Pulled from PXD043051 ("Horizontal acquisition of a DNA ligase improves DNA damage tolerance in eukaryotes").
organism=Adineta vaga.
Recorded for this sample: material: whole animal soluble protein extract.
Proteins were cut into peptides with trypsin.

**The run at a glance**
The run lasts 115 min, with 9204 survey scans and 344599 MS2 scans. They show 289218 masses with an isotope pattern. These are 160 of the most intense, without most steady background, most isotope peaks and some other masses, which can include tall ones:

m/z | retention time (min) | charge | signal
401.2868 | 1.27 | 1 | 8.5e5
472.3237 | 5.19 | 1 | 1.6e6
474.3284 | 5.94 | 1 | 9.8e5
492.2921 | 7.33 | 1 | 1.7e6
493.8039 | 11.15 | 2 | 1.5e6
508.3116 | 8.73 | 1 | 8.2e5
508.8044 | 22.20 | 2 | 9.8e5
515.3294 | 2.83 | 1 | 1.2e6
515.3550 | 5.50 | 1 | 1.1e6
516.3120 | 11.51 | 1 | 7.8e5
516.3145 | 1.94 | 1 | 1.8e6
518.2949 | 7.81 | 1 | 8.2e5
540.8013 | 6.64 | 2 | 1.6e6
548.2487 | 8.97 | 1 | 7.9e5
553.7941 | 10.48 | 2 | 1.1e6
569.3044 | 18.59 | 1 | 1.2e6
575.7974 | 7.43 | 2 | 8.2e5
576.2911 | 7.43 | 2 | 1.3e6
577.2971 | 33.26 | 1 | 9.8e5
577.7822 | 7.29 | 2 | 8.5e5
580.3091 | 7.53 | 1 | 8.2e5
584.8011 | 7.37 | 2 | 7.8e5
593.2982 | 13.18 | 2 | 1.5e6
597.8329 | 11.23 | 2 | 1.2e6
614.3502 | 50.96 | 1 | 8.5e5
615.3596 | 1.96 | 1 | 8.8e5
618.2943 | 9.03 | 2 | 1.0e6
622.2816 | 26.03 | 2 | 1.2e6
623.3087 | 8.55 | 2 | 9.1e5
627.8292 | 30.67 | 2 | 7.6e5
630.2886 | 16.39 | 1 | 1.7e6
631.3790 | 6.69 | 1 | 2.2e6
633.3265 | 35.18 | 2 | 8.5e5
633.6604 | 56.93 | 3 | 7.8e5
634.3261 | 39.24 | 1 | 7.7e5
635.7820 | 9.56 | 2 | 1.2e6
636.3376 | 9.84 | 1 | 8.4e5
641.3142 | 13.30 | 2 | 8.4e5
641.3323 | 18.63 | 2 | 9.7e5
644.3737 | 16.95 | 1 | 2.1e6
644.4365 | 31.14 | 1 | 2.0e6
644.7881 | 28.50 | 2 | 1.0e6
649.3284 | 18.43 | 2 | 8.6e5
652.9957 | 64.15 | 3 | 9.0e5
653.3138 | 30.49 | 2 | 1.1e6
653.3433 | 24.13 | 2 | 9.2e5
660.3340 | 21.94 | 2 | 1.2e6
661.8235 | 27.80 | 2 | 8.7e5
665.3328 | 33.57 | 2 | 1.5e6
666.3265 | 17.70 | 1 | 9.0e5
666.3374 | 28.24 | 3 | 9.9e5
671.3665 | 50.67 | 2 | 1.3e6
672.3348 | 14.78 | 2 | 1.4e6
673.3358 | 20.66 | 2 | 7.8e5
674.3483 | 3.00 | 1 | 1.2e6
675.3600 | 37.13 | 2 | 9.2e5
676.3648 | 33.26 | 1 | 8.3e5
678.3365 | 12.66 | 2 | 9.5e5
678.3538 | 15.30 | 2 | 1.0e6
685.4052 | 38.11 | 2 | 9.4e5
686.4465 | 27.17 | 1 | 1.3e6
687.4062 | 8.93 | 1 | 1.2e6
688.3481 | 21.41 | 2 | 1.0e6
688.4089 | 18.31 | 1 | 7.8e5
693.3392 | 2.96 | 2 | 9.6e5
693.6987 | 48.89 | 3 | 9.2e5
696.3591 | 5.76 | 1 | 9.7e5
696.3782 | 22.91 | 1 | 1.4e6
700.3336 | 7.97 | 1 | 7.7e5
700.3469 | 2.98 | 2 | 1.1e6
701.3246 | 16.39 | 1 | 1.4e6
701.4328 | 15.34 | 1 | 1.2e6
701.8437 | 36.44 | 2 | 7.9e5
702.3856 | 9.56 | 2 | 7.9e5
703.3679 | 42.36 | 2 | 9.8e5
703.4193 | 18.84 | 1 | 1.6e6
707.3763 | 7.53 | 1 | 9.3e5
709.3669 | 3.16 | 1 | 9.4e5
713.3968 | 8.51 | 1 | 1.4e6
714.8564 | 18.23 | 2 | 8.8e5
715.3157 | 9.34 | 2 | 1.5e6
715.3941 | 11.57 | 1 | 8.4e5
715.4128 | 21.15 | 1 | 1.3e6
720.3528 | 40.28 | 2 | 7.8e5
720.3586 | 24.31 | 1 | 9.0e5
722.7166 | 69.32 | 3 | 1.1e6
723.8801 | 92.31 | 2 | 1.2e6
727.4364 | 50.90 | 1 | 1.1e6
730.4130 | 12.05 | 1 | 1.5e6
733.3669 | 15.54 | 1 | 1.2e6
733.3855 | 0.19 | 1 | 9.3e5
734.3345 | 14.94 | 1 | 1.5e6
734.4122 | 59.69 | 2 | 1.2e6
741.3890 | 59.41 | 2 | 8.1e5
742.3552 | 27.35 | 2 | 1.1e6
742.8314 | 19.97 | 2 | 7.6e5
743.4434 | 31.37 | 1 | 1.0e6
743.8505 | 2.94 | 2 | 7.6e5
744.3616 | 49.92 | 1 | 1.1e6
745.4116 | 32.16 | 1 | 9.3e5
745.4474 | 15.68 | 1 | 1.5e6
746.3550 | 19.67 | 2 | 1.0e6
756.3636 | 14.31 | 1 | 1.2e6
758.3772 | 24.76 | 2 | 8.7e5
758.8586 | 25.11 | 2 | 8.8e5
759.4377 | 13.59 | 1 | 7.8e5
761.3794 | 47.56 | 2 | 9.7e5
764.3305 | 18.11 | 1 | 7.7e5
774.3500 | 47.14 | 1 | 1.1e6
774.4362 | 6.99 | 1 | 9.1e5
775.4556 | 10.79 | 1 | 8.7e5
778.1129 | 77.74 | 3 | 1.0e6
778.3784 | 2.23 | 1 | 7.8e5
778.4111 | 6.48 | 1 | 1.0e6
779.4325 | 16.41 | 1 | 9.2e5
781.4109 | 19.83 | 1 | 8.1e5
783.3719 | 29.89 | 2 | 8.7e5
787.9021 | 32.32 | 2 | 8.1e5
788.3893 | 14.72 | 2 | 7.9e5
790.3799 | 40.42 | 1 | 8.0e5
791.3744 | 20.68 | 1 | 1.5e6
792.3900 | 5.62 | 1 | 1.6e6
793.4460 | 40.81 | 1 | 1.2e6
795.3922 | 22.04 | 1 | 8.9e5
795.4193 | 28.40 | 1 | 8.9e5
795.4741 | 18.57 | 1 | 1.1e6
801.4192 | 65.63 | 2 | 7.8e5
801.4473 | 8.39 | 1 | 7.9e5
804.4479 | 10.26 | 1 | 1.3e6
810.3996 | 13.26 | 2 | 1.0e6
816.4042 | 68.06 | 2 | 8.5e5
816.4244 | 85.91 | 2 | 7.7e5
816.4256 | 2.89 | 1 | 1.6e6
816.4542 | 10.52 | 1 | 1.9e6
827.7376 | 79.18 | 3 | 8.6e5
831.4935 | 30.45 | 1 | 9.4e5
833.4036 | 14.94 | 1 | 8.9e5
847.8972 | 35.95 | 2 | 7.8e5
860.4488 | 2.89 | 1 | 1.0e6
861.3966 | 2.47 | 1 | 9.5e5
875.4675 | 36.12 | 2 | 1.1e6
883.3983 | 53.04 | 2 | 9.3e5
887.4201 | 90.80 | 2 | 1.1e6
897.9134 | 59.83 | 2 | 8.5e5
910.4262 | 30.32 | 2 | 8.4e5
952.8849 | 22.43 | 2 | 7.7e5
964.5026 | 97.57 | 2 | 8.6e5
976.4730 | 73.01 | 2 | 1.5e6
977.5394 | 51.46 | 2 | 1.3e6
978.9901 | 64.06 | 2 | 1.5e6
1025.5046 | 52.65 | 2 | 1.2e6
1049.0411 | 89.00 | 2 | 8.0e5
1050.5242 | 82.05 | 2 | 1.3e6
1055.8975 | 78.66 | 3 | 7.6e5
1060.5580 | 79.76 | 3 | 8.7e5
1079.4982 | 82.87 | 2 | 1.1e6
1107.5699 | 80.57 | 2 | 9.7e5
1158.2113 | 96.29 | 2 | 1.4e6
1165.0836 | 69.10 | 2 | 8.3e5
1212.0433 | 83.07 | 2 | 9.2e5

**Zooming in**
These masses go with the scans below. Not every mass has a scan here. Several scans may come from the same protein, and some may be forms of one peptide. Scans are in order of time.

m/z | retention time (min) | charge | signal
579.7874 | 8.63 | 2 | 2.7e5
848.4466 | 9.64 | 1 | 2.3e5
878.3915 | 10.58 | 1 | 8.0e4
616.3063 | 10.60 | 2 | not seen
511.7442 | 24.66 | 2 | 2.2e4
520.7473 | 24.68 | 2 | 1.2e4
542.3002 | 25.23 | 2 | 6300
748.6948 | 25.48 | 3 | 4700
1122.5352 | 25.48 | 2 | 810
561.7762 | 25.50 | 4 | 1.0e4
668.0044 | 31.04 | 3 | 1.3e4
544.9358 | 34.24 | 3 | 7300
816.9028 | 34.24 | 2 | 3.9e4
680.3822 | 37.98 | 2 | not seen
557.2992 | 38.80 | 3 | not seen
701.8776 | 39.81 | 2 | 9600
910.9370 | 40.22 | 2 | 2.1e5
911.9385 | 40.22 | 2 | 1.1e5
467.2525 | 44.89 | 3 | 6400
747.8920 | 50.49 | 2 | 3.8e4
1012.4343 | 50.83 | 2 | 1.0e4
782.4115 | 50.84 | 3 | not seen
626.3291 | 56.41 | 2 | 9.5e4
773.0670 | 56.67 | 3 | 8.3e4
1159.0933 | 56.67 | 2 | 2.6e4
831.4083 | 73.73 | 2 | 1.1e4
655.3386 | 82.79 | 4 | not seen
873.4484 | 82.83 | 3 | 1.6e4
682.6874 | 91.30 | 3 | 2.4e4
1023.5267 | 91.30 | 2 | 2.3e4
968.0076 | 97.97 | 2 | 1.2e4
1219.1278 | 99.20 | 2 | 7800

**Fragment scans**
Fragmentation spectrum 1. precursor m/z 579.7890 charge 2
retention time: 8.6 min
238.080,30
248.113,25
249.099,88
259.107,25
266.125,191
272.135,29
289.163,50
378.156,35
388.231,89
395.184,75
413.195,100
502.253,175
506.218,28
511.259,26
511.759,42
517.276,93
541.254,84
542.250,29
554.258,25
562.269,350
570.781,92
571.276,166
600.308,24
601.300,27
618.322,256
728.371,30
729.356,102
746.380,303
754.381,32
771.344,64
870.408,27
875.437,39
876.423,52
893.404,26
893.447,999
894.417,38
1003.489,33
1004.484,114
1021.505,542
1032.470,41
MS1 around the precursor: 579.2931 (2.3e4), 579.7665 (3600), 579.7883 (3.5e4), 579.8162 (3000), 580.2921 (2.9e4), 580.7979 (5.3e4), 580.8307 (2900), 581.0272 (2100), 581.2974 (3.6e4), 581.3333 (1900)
Interpreted peaks:
248.113 b2-H2O
249.099 b2-NH3
266.125 b2
272.135 y2-NH3
289.163 y2
388.231 y3
395.184 b3-H2O
413.195 b3
502.253 y8-H2O²⁺
511.259 y8²⁺
517.276 y4
541.254 b4
570.781 parent-H2O²⁺
571.276 parent-NH3²⁺
600.308 y5-H2O
601.300 y5-NH3
618.322 y5
728.371 y6-H2O
729.356 y6-NH3
746.380 y6
771.344 b6
870.408 b7
875.437 y7-H2O
876.423 y7-NH3
893.447 y7
1003.489 y8-H2O
1004.484 y8-NH3
1021.505 y8
Sequences that fit:
#1 HQFQTEVNR 0.99
Protein: Histidine kinase/HSP90-like ATPase domain-containing protein (EDS130_LOCUS9389, A0A813Z1U4, Adineta ricciae)

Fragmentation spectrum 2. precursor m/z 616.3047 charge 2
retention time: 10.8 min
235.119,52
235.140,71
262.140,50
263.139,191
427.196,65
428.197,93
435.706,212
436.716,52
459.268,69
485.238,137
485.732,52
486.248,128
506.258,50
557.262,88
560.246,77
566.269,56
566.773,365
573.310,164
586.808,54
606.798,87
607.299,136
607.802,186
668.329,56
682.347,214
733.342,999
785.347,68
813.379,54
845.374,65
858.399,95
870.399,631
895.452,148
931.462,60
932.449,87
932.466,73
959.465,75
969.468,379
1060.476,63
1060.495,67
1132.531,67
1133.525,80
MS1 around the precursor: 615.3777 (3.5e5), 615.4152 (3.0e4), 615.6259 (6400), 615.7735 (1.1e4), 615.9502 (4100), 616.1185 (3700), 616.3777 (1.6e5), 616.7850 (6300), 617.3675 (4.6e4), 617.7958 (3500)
Interpreted peaks:
263.139 b2
435.706 y8²⁺
459.268 y5
485.238 y9²⁺
566.773 y10²⁺
573.310 y6
607.299 parent-H2O²⁺
607.802 parent-H2O²⁺ iso1
733.342 y7
870.399 y8
969.468 y9
1132.531 y10
1133.525 y10 iso1
Sequences that fit:
#1 VYVHC[Carbamidomethyl]NAGVGR 0.99
Protein: Uncharacterized protein (EDS130_LOCUS10339, A0A814ACI0, Adineta ricciae)

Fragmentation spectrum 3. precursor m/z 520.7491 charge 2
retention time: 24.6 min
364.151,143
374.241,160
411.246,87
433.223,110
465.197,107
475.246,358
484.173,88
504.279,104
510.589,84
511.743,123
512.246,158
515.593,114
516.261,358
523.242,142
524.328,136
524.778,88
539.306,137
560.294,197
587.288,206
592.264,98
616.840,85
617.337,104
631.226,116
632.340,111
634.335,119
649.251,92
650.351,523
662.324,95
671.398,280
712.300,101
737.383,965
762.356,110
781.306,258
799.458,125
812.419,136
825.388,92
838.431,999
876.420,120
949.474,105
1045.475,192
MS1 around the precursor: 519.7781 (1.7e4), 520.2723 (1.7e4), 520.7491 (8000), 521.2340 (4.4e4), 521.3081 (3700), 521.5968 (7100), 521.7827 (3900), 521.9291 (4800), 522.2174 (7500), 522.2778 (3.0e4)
Interpreted peaks:
364.151 internal SEF
374.241 y3
465.197 internal TSEF
504.279 y4-NH3
511.743 parent-H2O²⁺
512.246 parent-H2O²⁺ iso1
632.340 y5-H2O
649.251 b6-H2O
650.351 y5
737.383 y6
838.431 y7
Sequences that fit:
#1 SDTSEFLNK 0.90
Protein: a variant or close relative of Histidine kinase/HSP90-like ATPase domain-containing protein (EDS130_LOCUS9389, A0A813Z1U4, Adineta ricciae)

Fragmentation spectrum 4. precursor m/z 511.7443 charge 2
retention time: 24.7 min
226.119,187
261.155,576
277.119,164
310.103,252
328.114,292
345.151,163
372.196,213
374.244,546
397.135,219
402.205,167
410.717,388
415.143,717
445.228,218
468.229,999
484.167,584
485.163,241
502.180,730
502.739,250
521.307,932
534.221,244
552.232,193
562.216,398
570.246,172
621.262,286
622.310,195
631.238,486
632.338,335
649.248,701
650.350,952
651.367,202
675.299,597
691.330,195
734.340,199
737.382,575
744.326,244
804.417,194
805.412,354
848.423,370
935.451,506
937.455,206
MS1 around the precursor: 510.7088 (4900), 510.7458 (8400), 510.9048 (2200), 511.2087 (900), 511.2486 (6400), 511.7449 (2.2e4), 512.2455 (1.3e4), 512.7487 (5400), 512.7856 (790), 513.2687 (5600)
Compared with scan 3, this peptide measures about 18.01 Da lighter. Shared peaks include scan 3's y3, y5 and y6.
Interpreted peaks:
261.155 y2
277.119 internal EF
374.244 y3
402.205 y7-NH3²⁺
410.717 y7²⁺
468.229 y8²⁺
484.167 b5-H2O
502.180 b5
502.739 parent-H2O²⁺
521.307 y4
631.238 b6-H2O
632.338 y5-H2O
649.248 b6
650.350 y5
737.382 y6
744.326 b7-H2O
935.451 y8
Sequences that fit:
#1 SDT[Dehydrated]SEFLNK 0.75
#2 SD[Dehydrated]TSEFLNK 0.10
The doubt is over which residue is modified.
Protein: a variant or close relative of Histidine kinase/HSP90-like ATPase domain-containing protein (EDS130_LOCUS9389, A0A813Z1U4, Adineta ricciae)

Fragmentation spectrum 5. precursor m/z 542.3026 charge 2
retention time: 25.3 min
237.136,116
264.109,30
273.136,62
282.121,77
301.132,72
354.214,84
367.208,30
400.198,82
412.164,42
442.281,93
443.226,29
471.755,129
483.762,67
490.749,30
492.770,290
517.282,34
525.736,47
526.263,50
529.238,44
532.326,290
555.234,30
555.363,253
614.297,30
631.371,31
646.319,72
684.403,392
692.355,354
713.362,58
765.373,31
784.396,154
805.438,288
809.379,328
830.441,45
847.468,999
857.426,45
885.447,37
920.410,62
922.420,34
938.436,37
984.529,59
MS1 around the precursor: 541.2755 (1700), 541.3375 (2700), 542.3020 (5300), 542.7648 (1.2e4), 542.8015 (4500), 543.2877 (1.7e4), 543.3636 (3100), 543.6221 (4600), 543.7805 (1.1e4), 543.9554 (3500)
Interpreted peaks:
237.136 b2
273.136 internal HY-CO
301.132 internal HY
354.214 y3-NH3
400.198 b3
442.281 y4
483.762 y8-H2O²⁺
492.770 y8²⁺
529.238 b4
555.363 y5
684.403 y6
713.362 b6
830.441 y7-NH3
847.468 y7
984.529 y8
Sequences that fit:
#1 VHYELAPVR 0.99
Protein: Uncharacterized protein (EDS130_LOCUS10339, A0A814ACI0, Adineta ricciae)

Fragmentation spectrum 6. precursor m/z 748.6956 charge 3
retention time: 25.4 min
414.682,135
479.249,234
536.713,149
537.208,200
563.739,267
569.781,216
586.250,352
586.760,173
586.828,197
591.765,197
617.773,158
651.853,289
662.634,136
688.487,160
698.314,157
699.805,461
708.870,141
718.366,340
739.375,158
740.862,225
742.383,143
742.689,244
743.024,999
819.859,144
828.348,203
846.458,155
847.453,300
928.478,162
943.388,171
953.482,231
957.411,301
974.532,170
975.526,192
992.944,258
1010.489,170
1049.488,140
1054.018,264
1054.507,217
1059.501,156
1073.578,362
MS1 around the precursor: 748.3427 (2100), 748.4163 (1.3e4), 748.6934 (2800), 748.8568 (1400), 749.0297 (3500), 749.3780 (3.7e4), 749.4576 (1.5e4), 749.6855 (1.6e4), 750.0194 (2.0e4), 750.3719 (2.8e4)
Interpreted peaks:
414.682 b8²⁺
479.249 y8-NH3²⁺
536.713 b10²⁺
586.250 b11²⁺
586.828 y10²⁺
699.805 b13²⁺
708.870 y12²⁺
718.366 y6
742.689 parent-H2O³⁺
743.024 parent-NH3³⁺
819.859 b15-NH3²⁺
828.348 b8
846.458 y7
943.388 b9
957.411 b17²⁺
974.532 y8
975.526 y8 iso1
992.944 b18²⁺
1010.489 y18²⁺
1049.488 b19²⁺
1054.018 y19²⁺
1073.578 y9
Sequences that fit:
#1 HSDGSKTDDEVVQKEEEAIK 0.99
Protein: a variant or close relative of Histidine kinase/HSP90-like ATPase domain-containing protein (EDS130_LOCUS9389, A0A813Z1U4, Adineta ricciae)

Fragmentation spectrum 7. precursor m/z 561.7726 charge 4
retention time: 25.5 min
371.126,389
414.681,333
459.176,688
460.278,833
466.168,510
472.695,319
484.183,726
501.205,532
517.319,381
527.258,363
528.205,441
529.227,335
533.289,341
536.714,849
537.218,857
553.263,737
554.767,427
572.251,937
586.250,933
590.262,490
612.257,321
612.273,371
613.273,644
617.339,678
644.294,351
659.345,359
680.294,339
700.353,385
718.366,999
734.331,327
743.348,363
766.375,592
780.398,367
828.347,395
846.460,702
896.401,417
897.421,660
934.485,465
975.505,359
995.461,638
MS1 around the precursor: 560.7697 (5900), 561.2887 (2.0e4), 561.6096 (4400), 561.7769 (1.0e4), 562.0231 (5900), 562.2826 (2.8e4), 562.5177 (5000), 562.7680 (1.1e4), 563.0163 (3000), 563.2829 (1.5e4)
Same neutral mass as scan 6, in a different charge state and at about the same time. The peaks in common include that scan's b8, b8²⁺, b10²⁺, b11²⁺, y6 and y7.
Interpreted peaks:
414.681 b8²⁺
459.176 internal DDEV
460.278 y4
466.168 b5-H2O
484.183 b5
528.205 b10-NH3²⁺
536.714 b10²⁺
537.218 b10²⁺ iso1
586.250 b11²⁺
612.273 b6
700.353 y6-H2O
718.366 y6
766.375 y13²⁺
828.347 b8
846.460 y7
Sequences that fit:
#1 HSDGSKTDDEVVQKEEEAIK 0.90
Protein: a variant or close relative of Histidine kinase/HSP90-like ATPase domain-containing protein (EDS130_LOCUS9389, A0A813Z1U4, Adineta ricciae)

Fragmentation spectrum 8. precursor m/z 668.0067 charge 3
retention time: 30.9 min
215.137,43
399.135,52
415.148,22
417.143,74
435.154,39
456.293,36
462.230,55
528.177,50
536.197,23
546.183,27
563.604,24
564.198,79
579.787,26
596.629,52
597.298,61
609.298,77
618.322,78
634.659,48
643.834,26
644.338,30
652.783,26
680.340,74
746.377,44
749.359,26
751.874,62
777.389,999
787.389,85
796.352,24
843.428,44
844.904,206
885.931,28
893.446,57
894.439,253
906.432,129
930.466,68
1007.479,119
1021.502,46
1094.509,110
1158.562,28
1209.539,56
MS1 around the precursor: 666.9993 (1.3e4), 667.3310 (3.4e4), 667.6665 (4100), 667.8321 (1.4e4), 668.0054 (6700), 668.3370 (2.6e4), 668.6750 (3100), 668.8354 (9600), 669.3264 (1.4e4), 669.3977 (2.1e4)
Against scan 1, the neutral mass is about 843.43 Da heavier. Recurring here: scan 1's y5, y6, y7 and y8.
Interpreted peaks:
215.137 b2
563.604 y14³⁺
579.787 y9²⁺
596.629 y15³⁺
618.322 y5
643.834 y10²⁺
644.338 y10²⁺ iso1
746.377 y6
751.874 y12²⁺
787.389 y13²⁺
844.904 y14²⁺
885.931 y15-NH3²⁺
893.446 y7
894.439 y15²⁺
1021.502 y8
1158.562 y9
Sequences that fit:
#1 TLVDASEKHQFQTEVNR 0.99
Protein: Histidine kinase/HSP90-like ATPase domain-containing protein (EDS130_LOCUS9389, A0A813Z1U4, Adineta ricciae)

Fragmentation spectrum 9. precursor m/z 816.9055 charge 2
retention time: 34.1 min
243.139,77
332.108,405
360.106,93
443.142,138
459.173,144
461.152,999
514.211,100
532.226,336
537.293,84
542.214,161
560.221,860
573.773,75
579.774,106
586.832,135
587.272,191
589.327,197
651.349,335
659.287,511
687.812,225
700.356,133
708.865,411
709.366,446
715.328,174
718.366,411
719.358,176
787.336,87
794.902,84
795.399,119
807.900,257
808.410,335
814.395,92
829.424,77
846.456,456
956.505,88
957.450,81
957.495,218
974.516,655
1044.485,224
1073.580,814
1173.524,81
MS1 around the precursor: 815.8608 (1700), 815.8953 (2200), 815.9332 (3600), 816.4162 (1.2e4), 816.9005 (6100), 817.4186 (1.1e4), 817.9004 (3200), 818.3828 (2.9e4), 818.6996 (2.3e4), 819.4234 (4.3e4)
Against scan 6, the neutral mass is about 611.27 Da lighter. Recurring here: scan 6's y6, y7, y8, y9, y10²⁺ and y12²⁺.
Interpreted peaks:
332.108 b3
360.106 internal DDE
443.142 b4-H2O
459.173 internal DDEV
461.152 b4
532.226 a5
537.293 y9²⁺
542.214 b5-H2O
560.221 b5
586.832 y10²⁺
587.272 b10²⁺
589.327 y5
651.349 y11²⁺
659.287 b6
700.356 y6-H2O
708.865 y12²⁺
709.366 y12²⁺ iso1
718.366 y6
787.336 b7
807.900 parent-H2O²⁺
829.424 y7-NH3
846.456 y7
956.505 y8-H2O
957.495 y8-NH3
974.516 y8
1044.485 b9
1073.580 y9
1173.524 b10
Sequences that fit:
#1 TDDEVVQKEEEAIK 0.99
Protein: Histidine kinase/HSP90-like ATPase domain-containing protein (EDS130_LOCUS9389, A0A813Z1U4, Adineta ricciae)

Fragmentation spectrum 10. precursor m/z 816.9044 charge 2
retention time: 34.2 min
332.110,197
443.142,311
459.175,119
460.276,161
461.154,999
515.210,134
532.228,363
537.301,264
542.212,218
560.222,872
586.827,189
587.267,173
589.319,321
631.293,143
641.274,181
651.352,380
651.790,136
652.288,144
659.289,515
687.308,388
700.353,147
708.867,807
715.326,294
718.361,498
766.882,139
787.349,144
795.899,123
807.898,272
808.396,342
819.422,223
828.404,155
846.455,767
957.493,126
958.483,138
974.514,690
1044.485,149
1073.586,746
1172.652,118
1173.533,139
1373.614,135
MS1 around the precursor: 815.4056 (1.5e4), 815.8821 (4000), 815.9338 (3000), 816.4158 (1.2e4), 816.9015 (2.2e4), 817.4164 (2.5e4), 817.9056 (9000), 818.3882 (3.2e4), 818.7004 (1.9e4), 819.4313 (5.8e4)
The same precursor as scan 9 and at about the same time. Shared peaks include scan 9's y6, y7, y8, y9, y9²⁺, y10²⁺, y11²⁺ and y12²⁺.
Interpreted peaks:
332.110 b3
443.142 b4-H2O
459.175 internal DDEV
460.276 y4
461.154 b4
532.228 a5
537.301 y9²⁺
542.212 b5-H2O
560.222 b5
586.827 y10²⁺
587.267 b10²⁺
589.319 y5
631.293 a6
641.274 b6-H2O
651.352 y11²⁺
651.790 b11²⁺
652.288 b11²⁺ iso1
659.289 b6
687.308 b12²⁺
700.353 y6-H2O
708.867 y12²⁺
718.361 y6
787.349 b7
807.898 parent-H2O²⁺
808.396 parent-NH3²⁺
846.455 y7
957.493 y8-NH3
974.514 y8
1044.485 b9
1073.586 y9
1172.652 y10
1173.533 b10
1373.614 b12
Sequences that fit:
#1 TDDEVVQKEEEAIK 0.99
Protein: Histidine kinase/HSP90-like ATPase domain-containing protein (EDS130_LOCUS9389, A0A813Z1U4, Adineta ricciae)

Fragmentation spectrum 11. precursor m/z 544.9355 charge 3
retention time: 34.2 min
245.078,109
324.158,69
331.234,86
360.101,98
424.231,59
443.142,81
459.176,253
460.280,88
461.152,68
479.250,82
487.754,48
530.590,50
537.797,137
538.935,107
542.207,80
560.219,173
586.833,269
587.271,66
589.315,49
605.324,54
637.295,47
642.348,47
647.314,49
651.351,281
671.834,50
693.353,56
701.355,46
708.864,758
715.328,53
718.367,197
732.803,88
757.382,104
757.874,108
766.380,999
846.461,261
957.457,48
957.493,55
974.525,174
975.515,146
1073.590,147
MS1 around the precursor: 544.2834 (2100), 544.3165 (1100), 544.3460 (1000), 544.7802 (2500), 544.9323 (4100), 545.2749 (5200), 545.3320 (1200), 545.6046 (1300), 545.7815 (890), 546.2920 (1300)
The same neutral mass as scan 10, in a different charge state and at about the same time. Recurring here: that scan's y5, y6, y7, y8, y9, y10²⁺, y11²⁺ and y12²⁺.
Interpreted peaks:
245.078 internal DE
331.234 y3
443.142 b4-H2O
459.176 internal DDEV
460.280 y4
461.152 b4
479.250 y8-NH3²⁺
487.754 y8²⁺
538.935 parent-H2O³⁺
542.207 b5-H2O
560.219 b5
586.833 y10²⁺
587.271 b10²⁺
589.315 y5
642.348 y11-H2O²⁺
651.351 y11²⁺
708.864 y12²⁺
718.367 y6
757.382 y13-H2O²⁺
757.874 y13-NH3²⁺
766.380 y13²⁺
846.461 y7
957.493 y8-NH3
974.525 y8
1073.590 y9
Sequences that fit:
#1 TDDEVVQKEEEAIK 0.99
Protein: Histidine kinase/HSP90-like ATPase domain-containing protein (EDS130_LOCUS9389, A0A813Z1U4, Adineta ricciae)

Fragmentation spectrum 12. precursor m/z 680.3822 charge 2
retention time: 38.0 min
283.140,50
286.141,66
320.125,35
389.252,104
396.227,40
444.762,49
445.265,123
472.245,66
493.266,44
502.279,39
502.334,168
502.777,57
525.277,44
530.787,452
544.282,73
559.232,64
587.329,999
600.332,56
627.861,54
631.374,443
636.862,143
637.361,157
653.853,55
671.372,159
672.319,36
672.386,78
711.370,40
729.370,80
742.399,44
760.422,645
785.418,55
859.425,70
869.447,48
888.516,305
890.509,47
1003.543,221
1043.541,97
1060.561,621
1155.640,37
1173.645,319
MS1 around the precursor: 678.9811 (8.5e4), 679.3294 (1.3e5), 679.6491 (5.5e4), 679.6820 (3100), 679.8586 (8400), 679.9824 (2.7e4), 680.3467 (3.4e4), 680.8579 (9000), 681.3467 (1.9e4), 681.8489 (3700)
Interpreted peaks:
286.141 internal LGD
389.252 y3
444.762 y7²⁺
472.245 b5
493.266 y8-H2O²⁺
502.279 y8²⁺
502.334 y4
530.787 y9²⁺
587.329 y10²⁺
600.332 b6
627.861 y11-H2O²⁺
631.374 y5
636.862 y11²⁺
637.361 y11²⁺ iso1
671.372 parent-H2O²⁺
711.370 b7-H2O
729.370 b7
742.399 y6-H2O
760.422 y6
888.516 y7
1003.543 y8
1043.541 y9-NH3
1060.561 y9
1155.640 y10-H2O
1173.645 y10
Sequences that fit:
#1 SVLGDKEELTIR 0.99
Protein: Histidine kinase/HSP90-like ATPase domain-containing protein (EDS130_LOCUS9389, A0A813Z1U4, Adineta ricciae)

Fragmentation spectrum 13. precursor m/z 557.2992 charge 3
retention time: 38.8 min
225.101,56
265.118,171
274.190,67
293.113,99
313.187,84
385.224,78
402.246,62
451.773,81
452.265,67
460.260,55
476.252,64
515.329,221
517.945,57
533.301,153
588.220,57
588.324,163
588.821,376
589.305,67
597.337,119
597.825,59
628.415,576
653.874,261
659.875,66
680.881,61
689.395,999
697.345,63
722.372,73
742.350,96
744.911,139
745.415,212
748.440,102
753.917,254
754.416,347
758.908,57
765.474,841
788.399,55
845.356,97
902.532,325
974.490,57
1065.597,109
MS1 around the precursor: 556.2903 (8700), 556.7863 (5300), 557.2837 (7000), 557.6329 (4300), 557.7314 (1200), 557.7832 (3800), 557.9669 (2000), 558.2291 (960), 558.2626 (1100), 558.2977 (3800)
Interpreted peaks:
265.118 a2
274.190 y2
293.113 b2
313.187 internal AIQ
385.224 y3-NH3
402.246 y3
451.773 y7²⁺
476.252 internal AIQY
515.329 y4
533.301 y8²⁺
588.821 y9-NH3²⁺
597.337 y9²⁺
628.415 y5
653.874 y10²⁺
680.881 y11-NH3²⁺
689.395 y11²⁺
744.911 y12-H2O²⁺
745.415 y12-H2O²⁺ iso1
748.440 y6-NH3
753.917 y12²⁺
754.416 y12²⁺ iso1
765.474 y6
902.532 y7
1065.597 y8
Sequences that fit:
#1 YEAIQYHHLLQVR 0.99
Protein: Uncharacterized protein (XAT740_LOCUS18005, A0A814NN56, Adineta ricciae)

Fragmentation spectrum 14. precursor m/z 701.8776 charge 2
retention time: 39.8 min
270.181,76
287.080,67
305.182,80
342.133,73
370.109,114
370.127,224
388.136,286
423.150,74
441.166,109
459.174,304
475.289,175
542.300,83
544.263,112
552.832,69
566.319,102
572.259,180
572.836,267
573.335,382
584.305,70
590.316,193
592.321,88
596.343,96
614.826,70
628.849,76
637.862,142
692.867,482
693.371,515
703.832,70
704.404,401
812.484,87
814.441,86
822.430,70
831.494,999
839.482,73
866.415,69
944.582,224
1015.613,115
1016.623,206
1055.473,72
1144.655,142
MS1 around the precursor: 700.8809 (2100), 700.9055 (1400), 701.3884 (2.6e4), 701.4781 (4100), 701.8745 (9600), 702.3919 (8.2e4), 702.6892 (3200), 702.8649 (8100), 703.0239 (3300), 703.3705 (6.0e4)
Interpreted peaks:
305.182 y3
370.127 b3-H2O
388.136 b3
441.166 b4-H2O
459.174 b4
475.289 y5
544.263 a5
572.259 b5
572.836 y11²⁺
584.305 b11-H2O²⁺
590.316 y6
628.849 y12-NH3²⁺
692.867 parent-H2O²⁺
693.371 parent-NH3²⁺
831.494 y8
944.582 y9
1015.613 y10
1144.655 y11
Sequences that fit:
#1 EEEAIKLDGLSAK 0.99
Protein: Histidine kinase/HSP90-like ATPase domain-containing protein (EDS130_LOCUS9389, A0A813Z1U4, Adineta ricciae)

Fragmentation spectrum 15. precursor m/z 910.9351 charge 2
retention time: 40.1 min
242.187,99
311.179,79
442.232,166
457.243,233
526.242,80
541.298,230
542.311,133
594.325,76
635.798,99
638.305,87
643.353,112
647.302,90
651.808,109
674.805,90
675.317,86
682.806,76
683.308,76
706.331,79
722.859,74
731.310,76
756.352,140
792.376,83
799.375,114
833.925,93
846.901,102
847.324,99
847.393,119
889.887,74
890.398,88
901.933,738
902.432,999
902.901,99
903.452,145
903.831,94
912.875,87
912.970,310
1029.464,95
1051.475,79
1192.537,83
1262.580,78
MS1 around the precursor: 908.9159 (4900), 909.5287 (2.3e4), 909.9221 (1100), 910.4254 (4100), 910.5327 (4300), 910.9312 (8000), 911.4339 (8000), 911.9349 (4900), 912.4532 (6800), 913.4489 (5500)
Interpreted peaks:
442.232 b4
457.243 y3
541.298 b5
1029.464 b9
1192.537 b10
Sequences that fit:
#1 KPSEVTEEEYNGFYK selected as M+1 0.65
Protein: a variant or close relative of Histidine kinase/HSP90-like ATPase domain-containing protein (EDS130_LOCUS9389, A0A813Z1U4, Adineta ricciae), if the peptide is right

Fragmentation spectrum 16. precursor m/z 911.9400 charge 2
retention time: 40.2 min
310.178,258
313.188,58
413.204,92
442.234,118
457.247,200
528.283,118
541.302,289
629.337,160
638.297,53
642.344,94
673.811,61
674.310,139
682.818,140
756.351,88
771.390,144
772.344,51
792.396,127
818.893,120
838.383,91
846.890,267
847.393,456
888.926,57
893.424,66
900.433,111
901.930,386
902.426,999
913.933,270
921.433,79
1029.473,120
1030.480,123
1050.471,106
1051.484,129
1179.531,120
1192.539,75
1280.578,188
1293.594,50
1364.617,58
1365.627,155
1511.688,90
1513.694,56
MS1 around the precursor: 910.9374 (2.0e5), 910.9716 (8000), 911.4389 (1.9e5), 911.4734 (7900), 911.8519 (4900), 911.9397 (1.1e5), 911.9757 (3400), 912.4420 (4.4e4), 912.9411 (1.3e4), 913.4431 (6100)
Interpreted peaks:
310.178 y2
313.188 b3
413.204 internal PSEV
442.234 b4
457.247 y3
541.302 b5
642.344 b6
771.390 b7
900.433 b8
1029.473 b9
1030.480 b9 iso1
1192.539 b10
Sequences that fit:
#1 KPSEVTEEEYNGFYK selected as M+3 0.85
#2 KPSEVTEEEYN[Deamidated]GFYK selected as M+2 0.05
The extra dalton could be deamidation or an isotope peak.
Protein: a variant or close relative of Histidine kinase/HSP90-like ATPase domain-containing protein (EDS130_LOCUS9389, A0A813Z1U4, Adineta ricciae)

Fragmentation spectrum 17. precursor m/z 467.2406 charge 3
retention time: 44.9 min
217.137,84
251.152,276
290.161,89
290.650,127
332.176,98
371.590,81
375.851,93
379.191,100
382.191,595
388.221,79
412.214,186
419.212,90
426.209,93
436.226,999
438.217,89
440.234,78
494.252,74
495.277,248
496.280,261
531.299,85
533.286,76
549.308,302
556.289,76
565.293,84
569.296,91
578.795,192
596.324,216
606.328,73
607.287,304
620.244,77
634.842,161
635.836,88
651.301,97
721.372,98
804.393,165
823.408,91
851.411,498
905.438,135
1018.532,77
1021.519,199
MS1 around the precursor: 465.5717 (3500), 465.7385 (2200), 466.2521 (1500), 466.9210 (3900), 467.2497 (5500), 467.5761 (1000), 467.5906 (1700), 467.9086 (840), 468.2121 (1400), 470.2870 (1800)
Interpreted peaks:
217.137 a2
251.152 internal IH
382.191 b3
426.209 b8²⁺
436.226 y4
495.277 b4
531.299 y5-H2O
549.308 y5
569.296 y11-H2O²⁺
596.324 b5
606.328 y6
634.842 y12²⁺
804.393 y8
851.411 b8
905.438 y9
1018.532 y10
1021.519 b10
Sequences that fit:
#1 MIHITDT[Dehydrated]GIGMTK 0.40
#2 MIHITD[Dehydrated]TGIGMTK 0.25
#3 MLHITD[Dehydrated]TGIGMTK 0.25
Protein: Histidine kinase/HSP90-like ATPase domain-containing protein (EDS130_LOCUS9389, A0A813Z1U4, Adineta ricciae)

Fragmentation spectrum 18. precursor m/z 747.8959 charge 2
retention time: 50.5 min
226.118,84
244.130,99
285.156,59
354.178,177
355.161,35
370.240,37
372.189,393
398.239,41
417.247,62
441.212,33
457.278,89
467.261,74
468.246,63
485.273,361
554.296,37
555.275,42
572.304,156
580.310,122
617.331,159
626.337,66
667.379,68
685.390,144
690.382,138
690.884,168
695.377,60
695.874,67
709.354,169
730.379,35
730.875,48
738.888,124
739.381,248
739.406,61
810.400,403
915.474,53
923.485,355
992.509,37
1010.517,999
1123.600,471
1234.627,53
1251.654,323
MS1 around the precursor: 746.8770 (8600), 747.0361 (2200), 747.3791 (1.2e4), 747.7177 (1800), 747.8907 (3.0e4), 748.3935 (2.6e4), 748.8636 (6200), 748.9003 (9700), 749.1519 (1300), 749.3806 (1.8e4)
Interpreted peaks:
226.118 b2-H2O
244.130 b2
354.178 b3-H2O
355.161 b3-NH3
372.189 b3
417.247 y3
457.278 a4
467.261 b4-H2O
468.246 b4-NH3
485.273 b4
554.296 b5-H2O
555.275 b5-NH3
572.304 b5
580.310 y4
617.331 y10-H2O²⁺
626.337 y10²⁺
667.379 b6-H2O
685.390 b6
690.382 y11²⁺
690.884 y11²⁺ iso1
709.354 y5
738.888 parent-H2O²⁺
739.381 parent-NH3²⁺
810.400 y6
915.474 b8
923.485 y7
992.509 y8-H2O
1010.517 y8
1123.600 y9
1234.627 y10-NH3
1251.654 y10
Sequences that fit:
#1 DKQISLTEYIER 0.99
Protein: a variant or close relative of Histidine kinase/HSP90-like ATPase domain-containing protein (EDS130_LOCUS9389, A0A813Z1U4, Adineta ricciae)

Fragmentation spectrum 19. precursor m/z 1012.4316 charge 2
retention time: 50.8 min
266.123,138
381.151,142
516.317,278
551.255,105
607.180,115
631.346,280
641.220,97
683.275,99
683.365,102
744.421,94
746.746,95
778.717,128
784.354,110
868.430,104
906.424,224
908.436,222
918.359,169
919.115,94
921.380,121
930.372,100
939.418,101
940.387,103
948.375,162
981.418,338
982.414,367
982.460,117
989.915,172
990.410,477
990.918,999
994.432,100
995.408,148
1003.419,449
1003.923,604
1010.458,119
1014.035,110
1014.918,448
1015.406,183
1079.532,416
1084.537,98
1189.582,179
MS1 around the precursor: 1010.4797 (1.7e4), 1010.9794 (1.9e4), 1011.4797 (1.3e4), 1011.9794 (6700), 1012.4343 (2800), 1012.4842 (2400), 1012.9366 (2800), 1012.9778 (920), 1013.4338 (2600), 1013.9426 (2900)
Interpreted peaks: none made
Sequences that fit: unknown

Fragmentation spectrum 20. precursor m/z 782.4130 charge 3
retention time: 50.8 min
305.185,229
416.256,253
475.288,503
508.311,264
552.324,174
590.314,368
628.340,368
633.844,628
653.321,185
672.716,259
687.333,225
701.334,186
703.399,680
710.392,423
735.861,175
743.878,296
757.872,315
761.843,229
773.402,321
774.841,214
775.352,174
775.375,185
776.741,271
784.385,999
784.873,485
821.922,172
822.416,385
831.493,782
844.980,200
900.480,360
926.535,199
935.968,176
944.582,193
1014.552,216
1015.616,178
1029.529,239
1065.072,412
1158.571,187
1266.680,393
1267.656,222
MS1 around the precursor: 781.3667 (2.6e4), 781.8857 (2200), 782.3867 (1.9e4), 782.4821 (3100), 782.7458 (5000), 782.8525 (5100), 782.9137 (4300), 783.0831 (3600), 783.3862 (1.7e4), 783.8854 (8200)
Interpreted peaks: none made
Sequences that fit: none found

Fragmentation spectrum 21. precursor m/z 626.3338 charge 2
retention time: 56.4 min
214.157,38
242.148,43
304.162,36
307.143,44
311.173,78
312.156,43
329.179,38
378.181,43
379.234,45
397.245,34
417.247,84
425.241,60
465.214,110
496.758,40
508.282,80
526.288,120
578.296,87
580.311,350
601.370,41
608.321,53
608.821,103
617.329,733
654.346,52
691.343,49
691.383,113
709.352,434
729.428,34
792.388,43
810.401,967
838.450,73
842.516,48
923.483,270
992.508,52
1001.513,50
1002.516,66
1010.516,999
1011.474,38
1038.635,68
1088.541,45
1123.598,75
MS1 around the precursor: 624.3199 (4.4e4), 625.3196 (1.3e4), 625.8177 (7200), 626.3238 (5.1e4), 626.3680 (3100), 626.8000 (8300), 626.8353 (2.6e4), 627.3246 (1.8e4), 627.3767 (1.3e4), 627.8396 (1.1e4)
Against scan 18, the neutral mass is about 243.12 Da lighter. Shared peaks include scan 18's y3, y4, y5, y6, y7, y8 and y9. Moved by the same mass: that scan's b4 to 242.148 (b2 here), b5 to 329.179 (b3 here).
Interpreted peaks:
214.157 a2
242.148 b2
304.162 y2
311.173 b3-H2O
312.156 b3-NH3
329.179 b3
417.247 y3
425.241 b4-NH3
496.758 y8-H2O²⁺
526.288 b5-NH3
580.311 y4
617.329 parent-H2O²⁺
654.346 b6-H2O
691.343 y5-H2O
709.352 y5
792.388 y6-H2O
810.401 y6
923.483 y7
992.508 y8-H2O
1010.516 y8
1123.598 y9
Sequences that fit:
#1 QISLTEYIER 0.99
Protein: a variant or close relative of Histidine kinase/HSP90-like ATPase domain-containing protein (EDS130_LOCUS9389, A0A813Z1U4, Adineta ricciae)

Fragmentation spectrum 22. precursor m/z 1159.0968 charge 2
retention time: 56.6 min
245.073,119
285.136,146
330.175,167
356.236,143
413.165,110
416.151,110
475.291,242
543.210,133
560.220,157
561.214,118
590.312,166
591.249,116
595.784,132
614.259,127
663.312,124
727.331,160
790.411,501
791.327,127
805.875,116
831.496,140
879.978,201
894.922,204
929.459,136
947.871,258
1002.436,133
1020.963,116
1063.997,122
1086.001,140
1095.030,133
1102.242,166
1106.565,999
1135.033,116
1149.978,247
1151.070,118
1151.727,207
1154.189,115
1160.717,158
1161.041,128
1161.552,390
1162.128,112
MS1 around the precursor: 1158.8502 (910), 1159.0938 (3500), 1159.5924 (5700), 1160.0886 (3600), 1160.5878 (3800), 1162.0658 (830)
Against scan 14, the neutral mass is about 914.44 Da heavier. Recurring here: that scan's y5, y6 and y8.
Interpreted peaks:
475.291 y5
560.220 b5
590.312 y6
831.496 y8
Sequences that fit:
#1 TDDEVVQKEEEAIKLDGLSAK 0.60
Protein: Histidine kinase/HSP90-like ATPase domain-containing protein (EDS130_LOCUS9389, A0A813Z1U4, Adineta ricciae), if the peptide is right

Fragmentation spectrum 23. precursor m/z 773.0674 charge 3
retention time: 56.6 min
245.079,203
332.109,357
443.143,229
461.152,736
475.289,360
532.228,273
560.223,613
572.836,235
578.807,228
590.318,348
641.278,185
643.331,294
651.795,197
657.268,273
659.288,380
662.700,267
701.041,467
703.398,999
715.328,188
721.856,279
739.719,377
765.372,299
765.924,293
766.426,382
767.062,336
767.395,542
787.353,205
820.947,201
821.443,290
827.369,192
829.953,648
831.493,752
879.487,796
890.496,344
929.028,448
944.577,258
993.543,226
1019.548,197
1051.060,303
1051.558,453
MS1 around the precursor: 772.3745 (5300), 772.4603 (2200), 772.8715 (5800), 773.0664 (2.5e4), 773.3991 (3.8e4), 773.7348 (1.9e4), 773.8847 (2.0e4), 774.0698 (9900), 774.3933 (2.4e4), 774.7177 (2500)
Compared with scan 9, the neutral mass is about 684.38 Da heavier. Shared peaks include that scan's b3, b4, b5, b6 and b7. Moved by the same mass, divided by the ion's charge: that scan's y9²⁺ to 879.487 (y16²⁺ here), y10²⁺ to 929.028 (y17²⁺ here), y11²⁺ to 993.543 (y18²⁺ here), y12²⁺ to 1051.060 (y19²⁺ here).
Interpreted peaks:
245.079 internal DE
332.109 b3
443.143 b4-H2O
461.152 b4
475.289 y5
532.228 a5
560.223 b5
572.836 y11²⁺
590.318 y6
641.278 b6-H2O
651.795 b11²⁺
659.288 b6
662.700 y18³⁺
701.041 y19³⁺
703.398 y7
765.924 y14²⁺
766.426 y14²⁺ iso1
767.062 parent-H2O³⁺
767.395 parent-NH3³⁺
787.353 b7
820.947 y15-H2O²⁺
821.443 y15-NH3²⁺
829.953 y15²⁺
831.493 y8
879.487 y16²⁺
929.028 y17²⁺
944.577 y9
993.543 y18²⁺
1051.060 y19²⁺
1051.558 y19²⁺ iso1
Sequences that fit:
#1 TDDEVVQKEEEAIKLDGLSAK 0.99
Protein: Histidine kinase/HSP90-like ATPase domain-containing protein (EDS130_LOCUS9389, A0A813Z1U4, Adineta ricciae)

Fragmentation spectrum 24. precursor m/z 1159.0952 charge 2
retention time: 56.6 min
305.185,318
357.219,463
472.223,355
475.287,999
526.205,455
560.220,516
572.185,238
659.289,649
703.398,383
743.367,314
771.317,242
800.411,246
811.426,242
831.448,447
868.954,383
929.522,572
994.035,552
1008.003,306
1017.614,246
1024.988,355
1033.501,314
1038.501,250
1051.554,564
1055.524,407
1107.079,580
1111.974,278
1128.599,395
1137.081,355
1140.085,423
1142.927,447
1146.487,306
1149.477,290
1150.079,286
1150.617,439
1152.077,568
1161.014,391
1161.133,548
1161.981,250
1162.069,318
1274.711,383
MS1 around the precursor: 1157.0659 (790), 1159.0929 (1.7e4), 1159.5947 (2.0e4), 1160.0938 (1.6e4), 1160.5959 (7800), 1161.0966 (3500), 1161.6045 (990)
Same neutral mass as scan 23, at another charge and at about the same time. Shared peaks include that scan's b5, b6, y5 and y7.
Interpreted peaks:
305.185 y3
475.287 y5
560.220 b5
659.289 b6
703.398 y7
1150.079 parent-H2O²⁺
Sequences that fit:
#1 TDDEVVQKEEEAIKLDGLSAK 0.90
Protein: Histidine kinase/HSP90-like ATPase domain-containing protein (EDS130_LOCUS9389, A0A813Z1U4, Adineta ricciae)

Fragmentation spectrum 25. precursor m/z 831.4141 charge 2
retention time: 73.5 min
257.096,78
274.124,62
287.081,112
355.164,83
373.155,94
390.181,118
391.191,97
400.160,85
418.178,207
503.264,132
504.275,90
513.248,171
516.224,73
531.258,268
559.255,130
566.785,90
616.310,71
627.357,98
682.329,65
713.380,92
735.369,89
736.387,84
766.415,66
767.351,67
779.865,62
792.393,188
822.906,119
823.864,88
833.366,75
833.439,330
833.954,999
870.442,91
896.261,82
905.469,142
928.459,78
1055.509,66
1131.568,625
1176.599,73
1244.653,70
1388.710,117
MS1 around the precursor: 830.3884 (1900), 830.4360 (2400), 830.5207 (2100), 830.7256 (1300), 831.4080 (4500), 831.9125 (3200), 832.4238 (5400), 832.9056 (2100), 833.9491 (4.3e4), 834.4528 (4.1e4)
Interpreted peaks:
274.124 b2
390.181 a4
400.160 b4-H2O
418.178 b4
503.264 a5
513.248 b5-H2O
531.258 b5
735.369 y6
792.393 y7
822.906 parent-NH3²⁺
870.442 b8
905.469 y8
1131.568 y10
1244.653 y11
1388.710 y13
Sequences that fit:
#1 LC[Carbamidomethyl]GSLPELGSWSIDK 0.90
Protein: a variant or close relative of Uncharacterized protein (EDS130_LOCUS10339, A0A814ACI0, Adineta ricciae)

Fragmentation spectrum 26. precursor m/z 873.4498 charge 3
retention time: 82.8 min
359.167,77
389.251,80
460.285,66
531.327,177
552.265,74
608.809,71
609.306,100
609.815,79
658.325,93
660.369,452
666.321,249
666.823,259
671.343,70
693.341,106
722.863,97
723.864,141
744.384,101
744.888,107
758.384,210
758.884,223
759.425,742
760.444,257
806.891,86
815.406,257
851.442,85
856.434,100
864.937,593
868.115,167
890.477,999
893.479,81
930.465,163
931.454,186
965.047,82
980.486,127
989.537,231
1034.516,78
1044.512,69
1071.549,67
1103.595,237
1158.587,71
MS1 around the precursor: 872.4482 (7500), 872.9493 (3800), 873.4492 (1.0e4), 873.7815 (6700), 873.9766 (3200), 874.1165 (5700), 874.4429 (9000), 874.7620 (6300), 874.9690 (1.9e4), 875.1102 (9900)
Interpreted peaks:
389.251 y3
460.285 y4
531.327 y5
552.265 b10²⁺
608.809 b11²⁺
609.306 b11²⁺ iso1
660.369 y6
666.321 b12²⁺
666.823 b12²⁺ iso1
722.863 b13²⁺
758.384 b14²⁺
758.884 b14²⁺ iso1
806.891 b15-NH3²⁺
815.406 b15²⁺
856.434 b16-NH3²⁺
864.937 b16²⁺
890.477 y8
930.465 b17²⁺
989.537 y9
1044.512 b19²⁺
1103.595 y10
Sequences that fit:
#1 IEDSKDDKTALDLANVMVEAATLR 0.99
Protein: a variant or close relative of Histidine kinase/HSP90-like ATPase domain-containing protein (EDS130_LOCUS9389, A0A813Z1U4, Adineta ricciae)

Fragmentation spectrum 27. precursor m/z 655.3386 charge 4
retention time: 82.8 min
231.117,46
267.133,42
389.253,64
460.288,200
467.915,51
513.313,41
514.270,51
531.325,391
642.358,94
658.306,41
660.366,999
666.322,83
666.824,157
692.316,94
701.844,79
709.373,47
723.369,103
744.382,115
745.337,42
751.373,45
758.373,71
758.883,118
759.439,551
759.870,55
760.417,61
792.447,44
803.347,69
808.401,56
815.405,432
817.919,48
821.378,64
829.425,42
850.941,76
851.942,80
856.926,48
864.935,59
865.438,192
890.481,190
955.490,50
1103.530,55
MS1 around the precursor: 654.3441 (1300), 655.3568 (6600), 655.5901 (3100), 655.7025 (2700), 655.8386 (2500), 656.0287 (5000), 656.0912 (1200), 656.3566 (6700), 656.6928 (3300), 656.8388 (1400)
Same neutral mass as scan 26, at another charge and at about the same time. Recurring here: that scan's b14²⁺, b15²⁺, b16²⁺, y3, y4, y5, y6 and y8.
Interpreted peaks:
231.117 internal VM
389.253 y3
460.288 y4
513.313 y5-H2O
531.325 y5
642.358 y6-H2O
660.366 y6
666.322 b12²⁺
758.373 b14²⁺
759.439 y7
803.347 b7
815.405 b15²⁺
864.935 b16²⁺
890.481 y8
1103.530 b10
Sequences that fit:
#1 IEDSKDDKTALDLANVMVEAATLR 0.90
Protein: a variant or close relative of Histidine kinase/HSP90-like ATPase domain-containing protein (EDS130_LOCUS9389, A0A813Z1U4, Adineta ricciae)

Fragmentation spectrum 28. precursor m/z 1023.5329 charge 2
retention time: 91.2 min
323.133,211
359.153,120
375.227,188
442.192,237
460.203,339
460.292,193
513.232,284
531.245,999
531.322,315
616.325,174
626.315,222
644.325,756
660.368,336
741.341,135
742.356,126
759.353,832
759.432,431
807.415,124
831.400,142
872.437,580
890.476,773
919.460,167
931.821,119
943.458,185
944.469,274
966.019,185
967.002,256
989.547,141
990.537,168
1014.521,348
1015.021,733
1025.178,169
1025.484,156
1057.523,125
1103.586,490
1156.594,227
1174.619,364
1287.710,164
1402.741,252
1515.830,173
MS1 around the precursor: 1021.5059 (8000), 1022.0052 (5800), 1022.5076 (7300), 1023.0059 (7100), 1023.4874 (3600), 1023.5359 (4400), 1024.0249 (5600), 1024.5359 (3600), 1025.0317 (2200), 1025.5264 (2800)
Compared with scan 27, the neutral mass is about 572.27 Da lighter. Recurring here: that scan's y4, y5, y6, y7 and y8. Shifted by that mass: scan 27's b10 to 531.245 (b5 here).
Interpreted peaks:
359.153 b3
442.192 b4-H2O
460.203 b4
460.292 y4
513.232 b5-H2O
531.245 b5
531.322 y5
626.315 b6-H2O
644.325 b6
660.368 y6
741.341 b7-H2O
759.353 b7
759.432 y7
872.437 b8
890.476 y8
943.458 b9
966.019 y18²⁺
989.547 y9
1014.521 parent-H2O²⁺
1015.021 parent-NH3²⁺
1057.523 b10
1103.586 y10
1156.594 b11
1174.619 y11
1287.710 y12
1402.741 y13
1515.830 y14
Sequences that fit:
#1 DDKTALDLANVMVEAATLR 0.99
Protein: a variant or close relative of Histidine kinase/HSP90-like ATPase domain-containing protein (EDS130_LOCUS9389, A0A813Z1U4, Adineta ricciae)

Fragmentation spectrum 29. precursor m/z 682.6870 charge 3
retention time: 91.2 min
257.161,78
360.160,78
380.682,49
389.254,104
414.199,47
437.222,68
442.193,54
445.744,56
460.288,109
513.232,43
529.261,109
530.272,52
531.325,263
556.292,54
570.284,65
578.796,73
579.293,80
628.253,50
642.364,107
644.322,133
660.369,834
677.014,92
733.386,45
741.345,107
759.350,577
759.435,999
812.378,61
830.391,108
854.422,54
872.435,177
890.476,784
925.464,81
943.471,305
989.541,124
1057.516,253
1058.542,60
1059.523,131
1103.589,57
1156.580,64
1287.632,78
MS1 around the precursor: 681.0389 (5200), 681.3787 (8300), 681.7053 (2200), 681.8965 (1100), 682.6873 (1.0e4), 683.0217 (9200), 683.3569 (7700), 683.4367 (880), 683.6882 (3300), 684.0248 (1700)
The same neutral mass as scan 28, in a different charge state and at about the same time. Recurring here: scan 28's b11, y4, y5, y6, y7, y8, y9 and y10.
Interpreted peaks:
257.161 y5-H2O²⁺
360.160 internal MVE
389.254 y3
414.199 internal DLAN
437.222 y8-NH3²⁺
442.193 b4-H2O
445.744 y8²⁺
460.288 y4
513.232 b5-H2O
529.261 b10²⁺
531.325 y5
570.284 b11-NH3²⁺
578.796 b11²⁺
579.293 b11²⁺ iso1
642.364 y6-H2O
644.322 b6
660.369 y6
677.014 parent-NH3³⁺
741.345 b7-H2O
759.350 b7
759.435 y7
854.422 b8-H2O
872.435 b8
890.476 y8
925.464 b9-H2O
943.471 b9
989.541 y9
1057.516 b10
1103.589 y10
1156.580 b11
1287.632 b12
Sequences that fit:
#1 DDKTALDLANVMVEAATLR 0.99
Protein: a variant or close relative of Histidine kinase/HSP90-like ATPase domain-containing protein (EDS130_LOCUS9389, A0A813Z1U4, Adineta ricciae)

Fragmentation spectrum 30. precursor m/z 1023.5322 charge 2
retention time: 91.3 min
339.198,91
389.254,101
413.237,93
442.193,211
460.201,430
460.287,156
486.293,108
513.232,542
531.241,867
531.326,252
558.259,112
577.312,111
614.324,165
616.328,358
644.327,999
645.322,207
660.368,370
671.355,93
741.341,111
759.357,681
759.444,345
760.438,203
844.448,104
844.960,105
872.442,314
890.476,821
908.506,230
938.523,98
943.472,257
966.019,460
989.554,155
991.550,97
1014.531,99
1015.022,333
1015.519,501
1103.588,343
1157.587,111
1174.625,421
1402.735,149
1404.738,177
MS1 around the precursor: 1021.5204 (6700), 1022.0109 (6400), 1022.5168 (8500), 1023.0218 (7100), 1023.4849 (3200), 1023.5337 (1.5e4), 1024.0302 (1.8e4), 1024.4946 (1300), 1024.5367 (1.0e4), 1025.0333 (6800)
Same precursor as scan 28 and at about the same time. Recurring here: that scan's y6, y7, y8, y9, y10, y11, y13 and y18²⁺.
Interpreted peaks:
389.254 y3
413.237 internal ALDL
442.193 b4-H2O
460.201 b4
460.287 y4
513.232 b5-H2O
531.241 b5
531.326 y5
616.328 a6
644.327 b6
660.368 y6
741.341 b7-H2O
759.357 b7
759.444 y7
844.448 y16²⁺
872.442 b8
890.476 y8
908.506 y17²⁺
943.472 b9
966.019 y18²⁺
989.554 y9
1014.531 parent-H2O²⁺
1015.022 parent-NH3²⁺
1015.519 parent-NH3²⁺ iso1
1103.588 y10
1157.587 y11-NH3
1174.625 y11
1402.735 y13
Sequences that fit:
#1 DDKTALDLANVMVEAATLR 0.99
Protein: a variant or close relative of Histidine kinase/HSP90-like ATPase domain-containing protein (EDS130_LOCUS9389, A0A813Z1U4, Adineta ricciae)

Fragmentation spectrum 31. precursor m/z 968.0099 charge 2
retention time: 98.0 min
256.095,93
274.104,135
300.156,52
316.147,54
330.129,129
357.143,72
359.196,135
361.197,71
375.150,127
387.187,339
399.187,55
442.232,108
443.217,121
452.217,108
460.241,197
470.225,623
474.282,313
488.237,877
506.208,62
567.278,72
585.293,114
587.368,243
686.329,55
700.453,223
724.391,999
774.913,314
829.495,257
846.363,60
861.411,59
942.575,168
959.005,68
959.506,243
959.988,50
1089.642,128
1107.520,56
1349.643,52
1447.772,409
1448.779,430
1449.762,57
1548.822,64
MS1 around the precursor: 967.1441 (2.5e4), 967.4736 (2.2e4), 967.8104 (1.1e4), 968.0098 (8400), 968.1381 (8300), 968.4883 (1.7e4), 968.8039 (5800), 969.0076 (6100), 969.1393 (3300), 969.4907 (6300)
Interpreted peaks: none made
Sequences that fit: unassigned

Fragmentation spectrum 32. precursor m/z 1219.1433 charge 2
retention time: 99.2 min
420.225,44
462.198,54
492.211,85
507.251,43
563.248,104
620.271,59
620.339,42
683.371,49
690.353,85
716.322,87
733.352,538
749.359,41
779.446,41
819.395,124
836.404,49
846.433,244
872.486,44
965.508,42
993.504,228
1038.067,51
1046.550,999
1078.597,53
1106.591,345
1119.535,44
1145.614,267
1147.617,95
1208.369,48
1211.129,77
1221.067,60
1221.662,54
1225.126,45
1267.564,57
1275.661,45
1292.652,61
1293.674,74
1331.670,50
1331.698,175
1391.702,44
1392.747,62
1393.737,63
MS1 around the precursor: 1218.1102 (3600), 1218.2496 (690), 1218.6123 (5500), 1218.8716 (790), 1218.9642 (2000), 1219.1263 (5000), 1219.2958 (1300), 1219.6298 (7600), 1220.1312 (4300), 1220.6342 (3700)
Interpreted peaks:
420.225 y4
492.211 b4
507.251 y5
563.248 b5
620.271 b6
620.339 y6
716.322 b7-NH3
733.352 b7
819.395 y8-NH3
836.404 y8
846.433 b8
965.508 a9
993.504 b9
1046.550 y10
1078.597 a10
1106.591 b10
1145.614 y11
1275.661 b11-NH3
1292.652 b11
1331.698 y12
Sequences that fit:
#1 AYEQAGILFLWVPITDLSSTGR 0.99
Protein: Uncharacterized protein (EDS130_LOCUS10339, A0A814ACI0, Adineta ricciae)

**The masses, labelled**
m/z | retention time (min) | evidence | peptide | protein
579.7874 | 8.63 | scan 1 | HQFQTEVNR | Histidine kinase/HSP90-like ATPase domain-containing protein (A0A813Z1U4)
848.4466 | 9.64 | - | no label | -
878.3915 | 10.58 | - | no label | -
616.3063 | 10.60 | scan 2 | VYVHC[Carbamidomethyl]NAGVGR | Uncharacterized protein (A0A814ACI0)
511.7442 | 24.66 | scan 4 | SDT[Dehydrated]SEFLNK (site uncertain) | a variant or close relative of Histidine kinase/HSP90-like ATPase domain-containing protein (A0A813Z1U4)
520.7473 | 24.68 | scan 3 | SDTSEFLNK | a variant or close relative of Histidine kinase/HSP90-like ATPase domain-containing protein (A0A813Z1U4)
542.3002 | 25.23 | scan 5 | VHYELAPVR | Uncharacterized protein (A0A814ACI0)
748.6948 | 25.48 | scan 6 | HSDGSKTDDEVVQKEEEAIK | a variant or close relative of Histidine kinase/HSP90-like ATPase domain-containing protein (A0A813Z1U4)
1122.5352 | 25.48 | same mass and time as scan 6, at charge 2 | HSDGSKTDDEVVQKEEEAIK | a variant or close relative of Histidine kinase/HSP90-like ATPase domain-containing protein (A0A813Z1U4)
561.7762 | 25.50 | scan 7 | HSDGSKTDDEVVQKEEEAIK | a variant or close relative of Histidine kinase/HSP90-like ATPase domain-containing protein (A0A813Z1U4)
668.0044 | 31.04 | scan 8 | TLVDASEKHQFQTEVNR | Histidine kinase/HSP90-like ATPase domain-containing protein (A0A813Z1U4)
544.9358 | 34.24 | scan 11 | TDDEVVQKEEEAIK | Histidine kinase/HSP90-like ATPase domain-containing protein (A0A813Z1U4)
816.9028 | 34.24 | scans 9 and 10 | TDDEVVQKEEEAIK | Histidine kinase/HSP90-like ATPase domain-containing protein (A0A813Z1U4)
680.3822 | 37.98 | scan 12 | SVLGDKEELTIR | Histidine kinase/HSP90-like ATPase domain-containing protein (A0A813Z1U4)
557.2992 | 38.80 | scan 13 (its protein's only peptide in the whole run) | YEAIQYHHLLQVR | Uncharacterized protein (A0A814NN56) (rests on one peptide)
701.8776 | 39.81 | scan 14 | EEEAIKLDGLSAK | Histidine kinase/HSP90-like ATPase domain-containing protein (A0A813Z1U4)
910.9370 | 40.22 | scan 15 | KPSEVTEEEYNGFYK selected as M+1 (uncertain) | a variant or close relative of Histidine kinase/HSP90-like ATPase domain-containing protein (A0A813Z1U4), if the peptide is right
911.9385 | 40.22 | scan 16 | KPSEVTEEEYNGFYK selected as M+3 | a variant or close relative of Histidine kinase/HSP90-like ATPase domain-containing protein (A0A813Z1U4)
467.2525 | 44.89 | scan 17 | MIHITDT[Dehydrated]GIGMTK (site uncertain) | Histidine kinase/HSP90-like ATPase domain-containing protein (A0A813Z1U4)
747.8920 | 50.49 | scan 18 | DKQISLTEYIER | a variant or close relative of Histidine kinase/HSP90-like ATPase domain-containing protein (A0A813Z1U4)
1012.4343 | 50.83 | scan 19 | no label | -
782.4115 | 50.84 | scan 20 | no label | -
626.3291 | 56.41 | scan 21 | QISLTEYIER | a variant or close relative of Histidine kinase/HSP90-like ATPase domain-containing protein (A0A813Z1U4)
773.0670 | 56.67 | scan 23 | TDDEVVQKEEEAIKLDGLSAK | Histidine kinase/HSP90-like ATPase domain-containing protein (A0A813Z1U4)
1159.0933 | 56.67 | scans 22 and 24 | TDDEVVQKEEEAIKLDGLSAK | Histidine kinase/HSP90-like ATPase domain-containing protein (A0A813Z1U4)
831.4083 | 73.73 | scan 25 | LC[Carbamidomethyl]GSLPELGSWSIDK | a variant or close relative of Uncharacterized protein (A0A814ACI0)
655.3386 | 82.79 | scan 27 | IEDSKDDKTALDLANVMVEAATLR | a variant or close relative of Histidine kinase/HSP90-like ATPase domain-containing protein (A0A813Z1U4)
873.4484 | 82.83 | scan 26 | IEDSKDDKTALDLANVMVEAATLR | a variant or close relative of Histidine kinase/HSP90-like ATPase domain-containing protein (A0A813Z1U4)
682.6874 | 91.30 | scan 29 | DDKTALDLANVMVEAATLR | a variant or close relative of Histidine kinase/HSP90-like ATPase domain-containing protein (A0A813Z1U4)
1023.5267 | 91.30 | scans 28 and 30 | DDKTALDLANVMVEAATLR | a variant or close relative of Histidine kinase/HSP90-like ATPase domain-containing protein (A0A813Z1U4)
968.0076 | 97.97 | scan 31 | no label | -
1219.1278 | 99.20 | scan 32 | AYEQAGILFLWVPITDLSSTGR | Uncharacterized protein (A0A814ACI0)

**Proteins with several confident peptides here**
- Scans 1, 3, 4, 6, 7, 8, 9, 10, 11, 12, 14, 16, 17, 18, 21, 23, 24, 26, 27, 28, 29 and 30: 14 peptides of Histidine kinase/HSP90-like ATPase domain-containing protein (EDS130_LOCUS9389, A0A813Z1U4, Adineta ricciae) or of its close relatives. Scans 15 and 22 may belong here too.
- Scans 2, 5, 25 and 32: 4 peptides of Uncharacterized protein (EDS130_LOCUS10339, A0A814ACI0, Adineta ricciae) or of its close relatives.